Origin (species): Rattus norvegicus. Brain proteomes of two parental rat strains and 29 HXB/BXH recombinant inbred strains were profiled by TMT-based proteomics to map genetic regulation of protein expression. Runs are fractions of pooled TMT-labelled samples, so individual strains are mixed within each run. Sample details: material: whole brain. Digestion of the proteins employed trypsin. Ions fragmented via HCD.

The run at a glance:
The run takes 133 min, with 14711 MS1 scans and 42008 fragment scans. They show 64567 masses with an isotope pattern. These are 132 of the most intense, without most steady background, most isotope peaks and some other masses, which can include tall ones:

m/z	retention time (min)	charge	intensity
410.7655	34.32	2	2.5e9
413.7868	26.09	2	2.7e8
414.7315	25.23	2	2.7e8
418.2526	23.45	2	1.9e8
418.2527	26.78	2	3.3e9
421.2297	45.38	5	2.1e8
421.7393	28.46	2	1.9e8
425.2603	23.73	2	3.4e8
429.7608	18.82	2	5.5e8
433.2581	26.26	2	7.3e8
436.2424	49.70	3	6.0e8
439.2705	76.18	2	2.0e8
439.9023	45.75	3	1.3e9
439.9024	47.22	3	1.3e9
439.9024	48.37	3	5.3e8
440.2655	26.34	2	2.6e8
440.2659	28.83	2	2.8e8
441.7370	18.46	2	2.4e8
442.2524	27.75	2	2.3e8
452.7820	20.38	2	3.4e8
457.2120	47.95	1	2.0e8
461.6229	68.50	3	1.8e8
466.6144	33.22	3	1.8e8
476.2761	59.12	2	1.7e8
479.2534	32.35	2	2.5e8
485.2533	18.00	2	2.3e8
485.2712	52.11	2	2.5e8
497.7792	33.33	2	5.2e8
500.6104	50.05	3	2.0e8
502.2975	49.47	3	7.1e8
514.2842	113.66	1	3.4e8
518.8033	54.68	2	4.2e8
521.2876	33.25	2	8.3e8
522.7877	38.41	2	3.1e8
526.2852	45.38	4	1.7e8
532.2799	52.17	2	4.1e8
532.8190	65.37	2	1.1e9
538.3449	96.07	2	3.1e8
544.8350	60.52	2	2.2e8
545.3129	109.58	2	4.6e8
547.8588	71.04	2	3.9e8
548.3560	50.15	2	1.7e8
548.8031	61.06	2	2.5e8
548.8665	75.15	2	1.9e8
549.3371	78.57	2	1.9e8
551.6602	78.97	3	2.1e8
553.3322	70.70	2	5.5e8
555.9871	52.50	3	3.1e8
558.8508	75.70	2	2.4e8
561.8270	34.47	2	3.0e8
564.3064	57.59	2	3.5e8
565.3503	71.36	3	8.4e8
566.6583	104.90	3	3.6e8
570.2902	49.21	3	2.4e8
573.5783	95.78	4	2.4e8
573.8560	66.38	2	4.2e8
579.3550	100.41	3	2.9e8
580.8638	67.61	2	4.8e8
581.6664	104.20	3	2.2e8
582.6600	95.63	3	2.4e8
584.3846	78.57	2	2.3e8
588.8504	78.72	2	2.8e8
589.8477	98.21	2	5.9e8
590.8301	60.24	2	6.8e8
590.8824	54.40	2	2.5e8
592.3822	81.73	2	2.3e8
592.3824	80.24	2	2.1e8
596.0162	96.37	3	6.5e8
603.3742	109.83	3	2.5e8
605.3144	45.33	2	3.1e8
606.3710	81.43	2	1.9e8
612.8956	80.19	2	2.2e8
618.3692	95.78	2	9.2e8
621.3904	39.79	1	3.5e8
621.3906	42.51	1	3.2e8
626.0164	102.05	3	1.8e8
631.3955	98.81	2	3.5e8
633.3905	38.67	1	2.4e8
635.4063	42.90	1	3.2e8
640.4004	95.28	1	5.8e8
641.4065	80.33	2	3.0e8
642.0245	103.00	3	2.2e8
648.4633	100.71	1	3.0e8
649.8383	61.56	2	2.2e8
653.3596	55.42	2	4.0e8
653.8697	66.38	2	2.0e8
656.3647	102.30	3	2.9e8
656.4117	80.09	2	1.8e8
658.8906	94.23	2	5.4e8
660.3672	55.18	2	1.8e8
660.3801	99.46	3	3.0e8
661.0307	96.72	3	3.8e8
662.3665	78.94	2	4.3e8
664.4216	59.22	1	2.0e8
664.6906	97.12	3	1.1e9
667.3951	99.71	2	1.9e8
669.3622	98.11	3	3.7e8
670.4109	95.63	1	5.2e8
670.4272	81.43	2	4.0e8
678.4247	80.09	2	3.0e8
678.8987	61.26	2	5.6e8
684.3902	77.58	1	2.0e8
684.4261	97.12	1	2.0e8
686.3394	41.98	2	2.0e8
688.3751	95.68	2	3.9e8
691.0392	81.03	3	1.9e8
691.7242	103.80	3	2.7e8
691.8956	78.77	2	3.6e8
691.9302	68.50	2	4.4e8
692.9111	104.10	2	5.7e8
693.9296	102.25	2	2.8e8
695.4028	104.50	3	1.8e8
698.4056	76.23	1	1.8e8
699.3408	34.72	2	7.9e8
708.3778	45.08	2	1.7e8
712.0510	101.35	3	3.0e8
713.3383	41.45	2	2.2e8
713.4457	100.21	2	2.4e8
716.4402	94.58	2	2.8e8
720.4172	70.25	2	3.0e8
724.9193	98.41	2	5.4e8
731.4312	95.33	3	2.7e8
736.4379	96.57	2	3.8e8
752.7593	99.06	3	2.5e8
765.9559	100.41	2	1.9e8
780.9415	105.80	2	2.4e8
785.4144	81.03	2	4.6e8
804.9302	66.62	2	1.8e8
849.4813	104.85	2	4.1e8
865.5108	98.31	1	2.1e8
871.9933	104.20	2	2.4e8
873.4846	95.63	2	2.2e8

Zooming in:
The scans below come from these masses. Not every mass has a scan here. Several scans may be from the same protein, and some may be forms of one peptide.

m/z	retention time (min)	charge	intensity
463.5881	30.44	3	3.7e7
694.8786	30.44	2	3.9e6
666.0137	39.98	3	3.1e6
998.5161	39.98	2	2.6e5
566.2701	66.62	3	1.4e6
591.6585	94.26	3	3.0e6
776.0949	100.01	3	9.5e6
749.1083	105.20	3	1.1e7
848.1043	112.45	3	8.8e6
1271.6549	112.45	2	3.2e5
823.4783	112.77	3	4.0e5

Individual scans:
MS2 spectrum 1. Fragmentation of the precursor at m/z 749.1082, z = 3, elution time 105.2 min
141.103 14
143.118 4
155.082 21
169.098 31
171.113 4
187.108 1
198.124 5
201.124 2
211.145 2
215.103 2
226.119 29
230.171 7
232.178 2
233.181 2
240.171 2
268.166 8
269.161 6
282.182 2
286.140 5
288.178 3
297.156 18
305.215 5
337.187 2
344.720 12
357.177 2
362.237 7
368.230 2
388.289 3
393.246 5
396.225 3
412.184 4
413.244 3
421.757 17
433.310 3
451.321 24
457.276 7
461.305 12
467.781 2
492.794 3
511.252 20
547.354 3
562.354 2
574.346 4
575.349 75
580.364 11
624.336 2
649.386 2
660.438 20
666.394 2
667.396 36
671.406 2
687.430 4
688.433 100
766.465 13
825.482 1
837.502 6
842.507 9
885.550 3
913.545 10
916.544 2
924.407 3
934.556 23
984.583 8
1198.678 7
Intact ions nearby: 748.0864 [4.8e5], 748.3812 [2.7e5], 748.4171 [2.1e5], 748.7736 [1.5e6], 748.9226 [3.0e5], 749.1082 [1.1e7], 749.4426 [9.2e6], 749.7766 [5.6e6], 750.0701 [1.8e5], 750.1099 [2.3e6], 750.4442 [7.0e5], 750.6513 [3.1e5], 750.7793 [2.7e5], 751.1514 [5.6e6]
Match: [TMTpro]-GVNLPGAAVDLPAVSEK[TMTpro]
How sure: 0.99
Peak assignments: y1 451.321 | y2 580.364 | y3 667.396 | y4 766.465 | y5 837.502 | y6 934.556 | y6^2 467.781 | b1 362.237 | b2 461.305 | b3 575.349 | b4 688.433 | b6 842.507 | b7 913.545 | b8 984.583 | b10 1198.678 | y2-18 562.354 | y3-18 649.386 | y6-18 916.544 | b4-17 671.406 | b6-17 825.482 | a2 433.310 | a3 547.354 | a4 660.438 | a7 885.550 | internal-PA-28 141.103 | internal-AV-28 143.118 | internal-PG 155.082 | internal-PA 169.098 | internal-AV 171.113 | internal-VS 187.108 | internal-LP 211.145 | internal-VD 215.103 | internal-PGA 226.119 | internal-LPG 268.166 | internal-LPA 282.182 | internal-AVD 286.140 | internal-PGAA 297.156 | internal-AAVD 357.177 | internal-PGAAV 396.225 | internal-PGAAVD 511.252 | whole tag 305.215

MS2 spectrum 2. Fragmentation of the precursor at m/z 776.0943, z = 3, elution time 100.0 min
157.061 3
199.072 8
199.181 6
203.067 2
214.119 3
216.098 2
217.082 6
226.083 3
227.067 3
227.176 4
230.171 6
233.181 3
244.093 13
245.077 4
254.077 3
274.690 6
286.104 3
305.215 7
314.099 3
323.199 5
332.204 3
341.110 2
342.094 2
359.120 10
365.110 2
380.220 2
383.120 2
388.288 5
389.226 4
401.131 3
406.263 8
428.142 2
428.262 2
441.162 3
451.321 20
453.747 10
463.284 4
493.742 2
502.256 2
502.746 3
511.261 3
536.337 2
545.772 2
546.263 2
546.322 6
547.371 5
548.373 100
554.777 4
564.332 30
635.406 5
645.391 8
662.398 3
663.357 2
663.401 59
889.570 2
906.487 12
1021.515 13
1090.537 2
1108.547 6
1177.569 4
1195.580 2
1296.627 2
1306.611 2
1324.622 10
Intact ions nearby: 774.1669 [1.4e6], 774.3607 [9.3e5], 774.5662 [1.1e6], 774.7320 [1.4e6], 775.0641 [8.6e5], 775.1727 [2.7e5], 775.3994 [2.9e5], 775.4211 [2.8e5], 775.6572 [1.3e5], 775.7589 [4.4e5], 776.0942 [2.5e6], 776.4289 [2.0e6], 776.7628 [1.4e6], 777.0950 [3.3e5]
Match: [TMTpro]-TGTVNEDSSEIILDPK[TMTpro]
How sure: 0.99
Peak assignments: y1 451.321 | y2 548.373 | y2^2 274.690 | y3^2 332.204 | y5 889.570 | b1 406.263 | b2 463.284 | b3 564.332 | b4 663.401 | b6 906.487 | b7 1021.515 | b8 1108.547 | b9 1195.580 | b10 1324.622 | y3-18^2 323.199 | b3-18 546.322 | b4-18 645.391 | b8-18 1090.537 | b9-18 1177.569 | b10-18 1306.611 | a3 536.337 | a4 635.406 | a10 1296.627 | internal-SE-18 199.072 | internal-II-28 199.181 | internal-DS 203.067 | internal-VN 214.119 | internal-NE-28 216.098 | internal-SE 217.082 | internal-NE-18 226.083 | internal-ED-18 227.067 | internal-II 227.176 | internal-NE 244.093 | internal-ED 245.077 | internal-NED-18 341.110 | internal-NED 359.120 | whole tag 305.215

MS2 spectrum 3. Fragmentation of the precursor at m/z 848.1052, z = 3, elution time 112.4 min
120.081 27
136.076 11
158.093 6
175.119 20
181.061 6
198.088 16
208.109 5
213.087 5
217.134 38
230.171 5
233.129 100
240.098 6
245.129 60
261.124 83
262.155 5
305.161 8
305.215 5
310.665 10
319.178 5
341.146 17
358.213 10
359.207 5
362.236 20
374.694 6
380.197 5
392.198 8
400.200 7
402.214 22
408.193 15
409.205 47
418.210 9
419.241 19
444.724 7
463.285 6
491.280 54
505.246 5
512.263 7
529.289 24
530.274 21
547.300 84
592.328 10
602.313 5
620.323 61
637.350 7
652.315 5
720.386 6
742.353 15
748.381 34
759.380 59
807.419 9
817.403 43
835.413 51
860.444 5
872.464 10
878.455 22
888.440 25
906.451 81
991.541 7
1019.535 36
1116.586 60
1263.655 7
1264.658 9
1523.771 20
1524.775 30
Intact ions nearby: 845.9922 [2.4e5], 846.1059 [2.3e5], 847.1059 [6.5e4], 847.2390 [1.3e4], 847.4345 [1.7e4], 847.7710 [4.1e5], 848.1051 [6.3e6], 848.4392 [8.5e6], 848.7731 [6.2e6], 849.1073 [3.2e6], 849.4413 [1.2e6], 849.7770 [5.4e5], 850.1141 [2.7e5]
Match: [TMTpro]-GEEQSAIPYFPFIPDQPFR
How sure: 0.99
Peak assignments: y1 175.119 | y3 419.241 | y4 547.300 | y6 759.380 | y6^2 380.197 | y7 872.464 | y10 1263.655 | b1 362.236 | b2 491.280 | b3 620.323 | b4 748.381 | b5 835.413 | b6 906.451 | b7 1019.535 | b8 1116.586 | b11 1523.771 | y1-17 158.093 | y2-17 305.161 | y3-17 402.214 | y4-18 529.289 | y4-17 530.274 | y6-17 742.353 | b3-18 602.313 | b5-18 817.403 | b6-18 888.440 | a2 463.285 | a3 592.328 | a4 720.386 | a5 807.419 | a6 878.455 | a7 991.541 | internal-PD 213.087 | internal-FP-28 217.134 | internal-PY-28 233.129 | internal-FP 245.129 | internal-PY 261.124 | internal-PDQ 341.146 | internal-PFI 358.213 | internal-FPF 392.198 | internal-PYF 408.193 | internal-PYFP 505.246 | internal-PYFPF 652.315 | imm. F 120.081 | imm. Y 136.076 | whole tag 305.215 | y10+i 1264.658 | b11+i 1524.775

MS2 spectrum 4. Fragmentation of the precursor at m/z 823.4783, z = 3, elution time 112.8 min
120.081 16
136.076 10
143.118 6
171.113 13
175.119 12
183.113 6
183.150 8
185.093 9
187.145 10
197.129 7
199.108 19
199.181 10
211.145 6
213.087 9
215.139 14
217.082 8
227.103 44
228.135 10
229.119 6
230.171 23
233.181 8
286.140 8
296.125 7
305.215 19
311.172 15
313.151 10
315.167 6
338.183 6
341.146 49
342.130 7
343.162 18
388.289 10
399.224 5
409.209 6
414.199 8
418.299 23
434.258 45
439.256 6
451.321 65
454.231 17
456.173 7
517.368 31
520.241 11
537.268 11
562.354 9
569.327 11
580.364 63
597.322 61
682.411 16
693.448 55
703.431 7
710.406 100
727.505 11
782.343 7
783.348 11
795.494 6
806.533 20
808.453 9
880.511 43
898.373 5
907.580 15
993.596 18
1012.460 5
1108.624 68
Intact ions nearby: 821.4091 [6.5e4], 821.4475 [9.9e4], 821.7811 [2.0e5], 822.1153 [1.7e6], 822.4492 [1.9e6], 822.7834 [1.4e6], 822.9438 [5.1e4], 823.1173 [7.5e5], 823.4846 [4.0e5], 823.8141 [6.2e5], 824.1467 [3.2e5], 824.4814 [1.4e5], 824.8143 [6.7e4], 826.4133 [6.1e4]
Match: [TMTpro]-EYLIGLDPENLTLLEK[TMTpro]
How sure: 0.99
Peak assignments: y1 451.321 | y2 580.364 | y3 693.448 | y4 806.533 | y5 907.580 | b1 434.258 | b2 597.322 | b3 710.406 | b5 880.511 | b6 993.596 | b7 1108.624 | y2-18 562.354 | a2 569.327 | a3 682.411 | internal-IG-28 143.118 | internal-IG 171.113 | internal-DP-28 185.093 | internal-LT-28 187.145 | internal-LT-18 197.129 | internal-PE-28 199.108 | internal-DP 213.087 | internal-LT 215.139 | internal-PE 227.103 | internal-NL 228.135 | internal-LD 229.119 | internal-GLD 286.140 | internal-PEN 341.146 | internal-DPE 342.130 | internal-IGLD 399.224 | internal-PENL 454.231 | internal-DPEN 456.173 | imm. Y 136.076 | whole tag 305.215

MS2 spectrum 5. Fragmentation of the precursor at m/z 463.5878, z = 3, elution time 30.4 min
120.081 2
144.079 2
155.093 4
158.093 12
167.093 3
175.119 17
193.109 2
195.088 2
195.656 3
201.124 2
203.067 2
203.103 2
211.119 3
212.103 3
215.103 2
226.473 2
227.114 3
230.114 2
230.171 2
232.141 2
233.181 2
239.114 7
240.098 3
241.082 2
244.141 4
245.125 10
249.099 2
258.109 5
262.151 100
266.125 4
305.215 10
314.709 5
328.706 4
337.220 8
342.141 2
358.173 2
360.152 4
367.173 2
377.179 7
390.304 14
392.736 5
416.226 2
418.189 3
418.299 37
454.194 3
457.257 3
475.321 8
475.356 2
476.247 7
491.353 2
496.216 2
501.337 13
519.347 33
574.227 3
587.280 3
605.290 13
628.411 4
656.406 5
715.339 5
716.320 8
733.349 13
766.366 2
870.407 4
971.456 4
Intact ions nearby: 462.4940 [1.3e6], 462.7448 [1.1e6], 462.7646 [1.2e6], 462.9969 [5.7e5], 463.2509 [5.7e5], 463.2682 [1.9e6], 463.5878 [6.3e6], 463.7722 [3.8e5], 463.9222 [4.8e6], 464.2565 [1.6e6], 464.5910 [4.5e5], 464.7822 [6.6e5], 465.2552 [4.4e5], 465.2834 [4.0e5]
Match: [TMTpro]-ITHQEVDSR
How sure: 0.99
Peak assignments: y1 175.119 | y2 262.151 | y3 377.179 | y4 476.247 | y5 605.290 | y6 733.349 | y7 870.407 | y8 971.456 | b1 418.299 | b2 519.347 | b3 656.406 | b3^2 328.706 | b4^2 392.736 | b5^2 457.257 | y1-17 158.093 | y2-18 244.141 | y2-17 245.125 | y3-17 360.152 | y4-17^2 230.114 | y5-18 587.280 | y6-18 715.339 | y6-17 716.320 | y6-18^2 358.173 | b2-18 501.337 | a1 390.304 | a2 491.353 | a3 628.411 | internal-DS 203.067 | internal-TH-28 211.119 | internal-VD 215.103 | internal-TH 239.114 | internal-QE-18 240.098 | internal-QE 258.109 | internal-HQ 266.125 | internal-THQ 367.173 | internal-THQE 496.216 | whole tag 305.215

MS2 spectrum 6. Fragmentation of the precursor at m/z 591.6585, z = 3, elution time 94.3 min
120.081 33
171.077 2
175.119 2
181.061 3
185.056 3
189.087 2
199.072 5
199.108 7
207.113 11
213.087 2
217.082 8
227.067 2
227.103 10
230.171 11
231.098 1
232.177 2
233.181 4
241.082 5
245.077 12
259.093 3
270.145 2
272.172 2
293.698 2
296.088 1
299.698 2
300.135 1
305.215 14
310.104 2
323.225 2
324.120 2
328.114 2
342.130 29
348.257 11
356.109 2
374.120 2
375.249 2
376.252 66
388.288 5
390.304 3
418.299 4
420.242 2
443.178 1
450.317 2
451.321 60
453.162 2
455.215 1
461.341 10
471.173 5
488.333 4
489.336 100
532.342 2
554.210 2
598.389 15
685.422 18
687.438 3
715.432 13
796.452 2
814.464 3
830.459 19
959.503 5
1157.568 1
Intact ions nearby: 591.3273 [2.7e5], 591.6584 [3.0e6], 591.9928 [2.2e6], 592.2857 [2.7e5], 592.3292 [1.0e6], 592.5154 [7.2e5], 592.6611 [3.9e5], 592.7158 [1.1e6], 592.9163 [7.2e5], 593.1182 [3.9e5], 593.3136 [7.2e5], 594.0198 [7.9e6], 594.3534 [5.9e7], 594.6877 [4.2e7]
Match: [TMTpro]-ALPEDEESFK[TMTpro]
How sure: 0.99
Peak assignments: y1 451.321 | y2 598.389 | y2^2 299.698 | y3 685.422 | y4 814.464 | b1 376.252 | b2 489.336 | b4 715.432 | b5 830.459 | b6 959.503 | y4-18 796.452 | b8-18 1157.568 | a1 348.257 | a2 461.341 | a4 687.438 | internal-ES-28 189.087 | internal-ES-18 199.072 | internal-PE-28 199.108 | internal-ES 217.082 | internal-ED-18 227.067 | internal-PE 227.103 | internal-EE-28 231.098 | internal-EE-18 241.082 | internal-ED 245.077 | internal-EE 259.093 | internal-PED-18 324.120 | internal-PED 342.130 | internal-EDE-18 356.109 | internal-EDE 374.120 | internal-LPED 455.215 | internal-PEDE 471.173 | imm. F 120.081 | whole tag 305.215

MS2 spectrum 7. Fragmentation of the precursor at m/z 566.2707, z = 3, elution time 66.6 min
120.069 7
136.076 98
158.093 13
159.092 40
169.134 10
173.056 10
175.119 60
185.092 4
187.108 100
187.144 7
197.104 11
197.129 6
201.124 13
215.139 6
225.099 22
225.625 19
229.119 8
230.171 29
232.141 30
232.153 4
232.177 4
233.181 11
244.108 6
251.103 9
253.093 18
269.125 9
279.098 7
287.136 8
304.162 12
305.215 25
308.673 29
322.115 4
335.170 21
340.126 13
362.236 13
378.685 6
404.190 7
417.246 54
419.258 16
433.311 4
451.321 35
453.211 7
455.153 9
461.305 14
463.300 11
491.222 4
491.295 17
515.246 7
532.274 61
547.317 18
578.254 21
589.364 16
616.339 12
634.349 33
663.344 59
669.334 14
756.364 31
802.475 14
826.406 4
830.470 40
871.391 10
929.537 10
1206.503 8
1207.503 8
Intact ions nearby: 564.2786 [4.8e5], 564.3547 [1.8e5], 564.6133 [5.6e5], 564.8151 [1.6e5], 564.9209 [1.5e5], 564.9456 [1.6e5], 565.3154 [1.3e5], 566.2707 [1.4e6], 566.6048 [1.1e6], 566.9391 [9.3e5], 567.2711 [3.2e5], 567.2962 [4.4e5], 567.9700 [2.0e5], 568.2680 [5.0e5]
Match: [TMTpro]-WGDYDSHDIER
How sure: 0.99
Peak assignments: y1 175.119 | y2 304.162 | y3 417.246 | y4 532.274 | y5 669.334 | y5^2 335.170 | y6 756.364 | y6^2 378.685 | y7 871.391 | y10 1206.503 | b1 491.295 | b3 663.344 | b4 826.406 | y1-17 158.093 | y2-17 287.136 | y4-17 515.246 | a1 463.300 | internal-GD 173.056 | internal-SH-28 197.104 | internal-DI-28 201.124 | internal-SH 225.099 | internal-DI 229.119 | internal-DY-28 251.103 | internal-HD 253.093 | internal-DY 279.098 | internal-DSH-18 322.115 | internal-DSH 340.126 | internal-SHDI 453.211 | internal-DSHD 455.153 | imm. Y 136.076 | imm. W 159.092 | whole tag 305.215 | y10+i 1207.503

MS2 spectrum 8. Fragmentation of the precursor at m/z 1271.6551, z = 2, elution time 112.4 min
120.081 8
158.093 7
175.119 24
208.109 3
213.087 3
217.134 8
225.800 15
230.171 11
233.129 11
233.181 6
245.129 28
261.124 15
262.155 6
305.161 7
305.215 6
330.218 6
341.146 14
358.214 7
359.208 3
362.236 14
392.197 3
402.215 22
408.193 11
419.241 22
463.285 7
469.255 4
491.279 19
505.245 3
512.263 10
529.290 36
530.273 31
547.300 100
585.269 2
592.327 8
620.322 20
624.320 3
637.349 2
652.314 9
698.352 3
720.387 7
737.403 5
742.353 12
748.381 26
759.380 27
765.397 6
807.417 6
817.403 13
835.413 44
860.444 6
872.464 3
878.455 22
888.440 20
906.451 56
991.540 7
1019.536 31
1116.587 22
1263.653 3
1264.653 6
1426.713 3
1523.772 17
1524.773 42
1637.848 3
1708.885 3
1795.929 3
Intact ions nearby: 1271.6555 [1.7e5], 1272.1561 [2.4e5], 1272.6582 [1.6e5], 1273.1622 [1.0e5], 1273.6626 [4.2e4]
Same neutral mass as scan 3, at another charge and at about the same time. The peaks in common include that scan's b8, b11, y1, y3, y4, y6, y7 and y10.
Match: [TMTpro]-GEEQSAIPYFPFIPDQPFR
How sure: 0.99
Peak assignments: y1 175.119 | y3 419.241 | y4 547.300 | y6 759.380 | y7 872.464 | y10 1263.653 | b1 362.236 | b2 491.279 | b3 620.322 | b4 748.381 | b5 835.413 | b6 906.451 | b7 1019.536 | b8 1116.587 | b10 1426.713 | b11 1523.772 | y1-17 158.093 | y2-17 305.161 | y3-17 402.215 | y4-18 529.290 | y4-17 530.273 | y6-17 742.353 | b5-18 817.403 | b6-18 888.440 | a2 463.285 | a3 592.327 | a4 720.387 | a5 807.417 | a6 878.455 | a7 991.540 | internal-PD 213.087 | internal-FP-28 217.134 | internal-PY-28 233.129 | internal-FP 245.129 | internal-PY 261.124 | internal-PDQ 341.146 | internal-PFI 358.214 | internal-FPF 392.197 | internal-PYF 408.193 | internal-PYFP 505.245 | internal-PDQPF 585.269 | internal-PYFPF 652.314 | internal-PFIPDQ 698.352 | internal-PYFPFI 765.397 | imm. F 120.081 | whole tag 305.215

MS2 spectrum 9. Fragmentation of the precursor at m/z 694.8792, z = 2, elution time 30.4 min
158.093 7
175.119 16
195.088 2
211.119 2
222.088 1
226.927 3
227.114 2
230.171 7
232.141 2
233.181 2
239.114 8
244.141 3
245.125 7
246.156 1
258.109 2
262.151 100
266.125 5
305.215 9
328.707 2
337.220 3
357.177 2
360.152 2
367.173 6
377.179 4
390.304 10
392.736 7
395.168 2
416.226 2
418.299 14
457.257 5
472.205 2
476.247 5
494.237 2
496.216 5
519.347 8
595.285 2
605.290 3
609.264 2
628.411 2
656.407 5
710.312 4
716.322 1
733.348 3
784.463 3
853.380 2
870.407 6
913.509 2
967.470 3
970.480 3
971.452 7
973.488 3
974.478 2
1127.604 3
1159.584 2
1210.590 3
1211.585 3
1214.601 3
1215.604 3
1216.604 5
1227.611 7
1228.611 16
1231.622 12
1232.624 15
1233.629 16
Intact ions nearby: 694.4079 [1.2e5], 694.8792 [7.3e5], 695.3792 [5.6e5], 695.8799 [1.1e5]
Same neutral mass as scan 5, at another charge and at about the same time. The peaks in common include scan 5's y1, y2, y3, y4, y5, y6, y7 and y8.
Match: [TMTpro]-ITHQEVDSR
How sure: 0.99
Peak assignments: y1 175.119 | y2 262.151 | y3 377.179 | y4 476.247 | y5 605.290 | y6 733.348 | y7 870.407 | y8 971.452 | b1 418.299 | b2 519.347 | b3 656.407 | b4 784.463 | b4^2 392.736 | b5 913.509 | b5^2 457.257 | b7 1127.604 | y1-17 158.093 | y2-18 244.141 | y2-17 245.125 | y3-17 360.152 | y6-17 716.322 | y7-17 853.380 | a1 390.304 | a3 628.411 | internal-TH-28 211.119 | internal-TH 239.114 | internal-QE 258.109 | internal-HQ 266.125 | internal-QEV 357.177 | internal-THQ 367.173 | internal-HQE 395.168 | internal-QEVD 472.205 | internal-HQEV 494.237 | internal-THQE 496.216 | whole tag 305.215

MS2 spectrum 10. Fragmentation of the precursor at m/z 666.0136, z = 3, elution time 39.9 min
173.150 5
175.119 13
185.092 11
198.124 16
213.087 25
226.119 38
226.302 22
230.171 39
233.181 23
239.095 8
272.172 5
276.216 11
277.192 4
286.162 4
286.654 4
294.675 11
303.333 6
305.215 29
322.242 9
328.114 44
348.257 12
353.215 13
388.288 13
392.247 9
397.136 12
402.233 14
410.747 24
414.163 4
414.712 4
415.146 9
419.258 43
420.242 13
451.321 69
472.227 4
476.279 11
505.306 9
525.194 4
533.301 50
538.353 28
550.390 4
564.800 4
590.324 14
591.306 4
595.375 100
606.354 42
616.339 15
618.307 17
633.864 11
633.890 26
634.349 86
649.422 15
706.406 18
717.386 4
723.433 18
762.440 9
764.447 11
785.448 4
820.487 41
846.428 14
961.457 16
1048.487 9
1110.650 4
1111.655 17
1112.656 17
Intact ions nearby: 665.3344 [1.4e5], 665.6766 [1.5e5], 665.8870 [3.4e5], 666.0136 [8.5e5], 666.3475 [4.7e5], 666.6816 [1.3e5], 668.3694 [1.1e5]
Match: [TMTpro]-NNTPDDSQPQGSK[TMTpro]
How sure: 0.99
Peak assignments: y1 451.321 | y2 538.353 | y3 595.375 | y4 723.433 | y5 820.487 | y5^2 410.747 | b1 419.258 | b2 533.301 | b3 634.349 | b5 846.428 | b6 961.457 | b7 1048.487 | y4-17 706.406 | y4-18^2 353.215 | y5-17^2 402.233 | b3-18 616.339 | a2 505.306 | a3 606.354 | internal-PD-28 185.092 | internal-QP-28 198.124 | internal-PD 213.087 | internal-QP 226.119 | internal-PDD 328.114 | internal-PDDS 415.146 | whole tag 305.215

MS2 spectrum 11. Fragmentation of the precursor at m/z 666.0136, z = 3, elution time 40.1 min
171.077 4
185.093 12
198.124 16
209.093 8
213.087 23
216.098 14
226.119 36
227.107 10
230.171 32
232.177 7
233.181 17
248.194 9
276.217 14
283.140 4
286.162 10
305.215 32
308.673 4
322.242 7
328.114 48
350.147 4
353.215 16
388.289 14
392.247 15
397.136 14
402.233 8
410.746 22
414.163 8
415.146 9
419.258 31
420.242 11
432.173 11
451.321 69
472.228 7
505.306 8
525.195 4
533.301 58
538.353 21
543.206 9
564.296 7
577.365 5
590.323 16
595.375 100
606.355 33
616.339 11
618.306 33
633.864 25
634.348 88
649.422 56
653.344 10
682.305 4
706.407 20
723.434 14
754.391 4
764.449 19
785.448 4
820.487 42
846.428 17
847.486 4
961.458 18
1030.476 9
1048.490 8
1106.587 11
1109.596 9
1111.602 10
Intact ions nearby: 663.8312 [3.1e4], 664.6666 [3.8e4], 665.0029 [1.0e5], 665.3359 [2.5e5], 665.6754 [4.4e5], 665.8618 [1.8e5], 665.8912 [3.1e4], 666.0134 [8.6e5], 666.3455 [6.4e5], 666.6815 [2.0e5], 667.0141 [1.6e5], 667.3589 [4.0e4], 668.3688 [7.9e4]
Same precursor as scan 10 and at about the same time. Recurring here: scan 10's b6, b7, y1, y2, y3, y4, y5 and y5^2.
Match: [TMTpro]-NNTPDDSQPQGSK[TMTpro]
How sure: 0.99
Peak assignments: y1 451.321 | y2 538.353 | y3 595.375 | y4 723.434 | y5 820.487 | y5^2 410.746 | b1 419.258 | b2 533.301 | b3 634.348 | b5 846.428 | b6 961.458 | b7 1048.490 | y3-18 577.365 | y4-17 706.407 | y4-18^2 353.215 | y5-17^2 402.233 | b3-18 616.339 | b7-18 1030.476 | a2 505.306 | a3 606.355 | internal-PD-28 185.093 | internal-QP-28 198.124 | internal-PD 213.087 | internal-NT 216.098 | internal-QP 226.119 | internal-PQG 283.140 | internal-PDD 328.114 | internal-PDDS 415.146 | internal-PDDSQ 543.206 | whole tag 305.215

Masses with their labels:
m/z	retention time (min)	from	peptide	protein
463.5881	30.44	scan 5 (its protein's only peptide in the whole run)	[TMTpro]-ITHQEVDSR	Setd7 (rests on one peptide)
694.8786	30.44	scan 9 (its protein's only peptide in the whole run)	[TMTpro]-ITHQEVDSR	Setd7 (rests on one peptide)
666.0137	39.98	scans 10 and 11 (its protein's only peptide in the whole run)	[TMTpro]-NNTPDDSQPQGSK[TMTpro]	Gprin3 (rests on one peptide)
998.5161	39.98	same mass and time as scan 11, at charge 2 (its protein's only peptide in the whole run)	[TMTpro]-NNTPDDSQPQGSK[TMTpro]	Gprin3 (rests on one peptide)
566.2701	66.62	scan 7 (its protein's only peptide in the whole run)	[TMTpro]-WGDYDSHDIER	Prpf8 (rests on one peptide)
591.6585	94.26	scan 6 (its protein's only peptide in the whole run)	[TMTpro]-ALPEDEESFK[TMTpro]	Akap9 (rests on one peptide)
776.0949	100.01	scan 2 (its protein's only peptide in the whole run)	[TMTpro]-TGTVNEDSSEIILDPK[TMTpro]	Hcn1 (rests on one peptide)
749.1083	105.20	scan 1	[TMTpro]-GVNLPGAAVDLPAVSEK[TMTpro]	Pkm
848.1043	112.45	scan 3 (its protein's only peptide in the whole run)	[TMTpro]-GEEQSAIPYFPFIPDQPFR	Lgalsl (rests on one peptide)
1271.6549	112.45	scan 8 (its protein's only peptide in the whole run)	[TMTpro]-GEEQSAIPYFPFIPDQPFR	Lgalsl (rests on one peptide)
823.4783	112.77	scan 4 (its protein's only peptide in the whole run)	[TMTpro]-EYLIGLDPENLTLLEK[TMTpro]	Crot (rests on one peptide)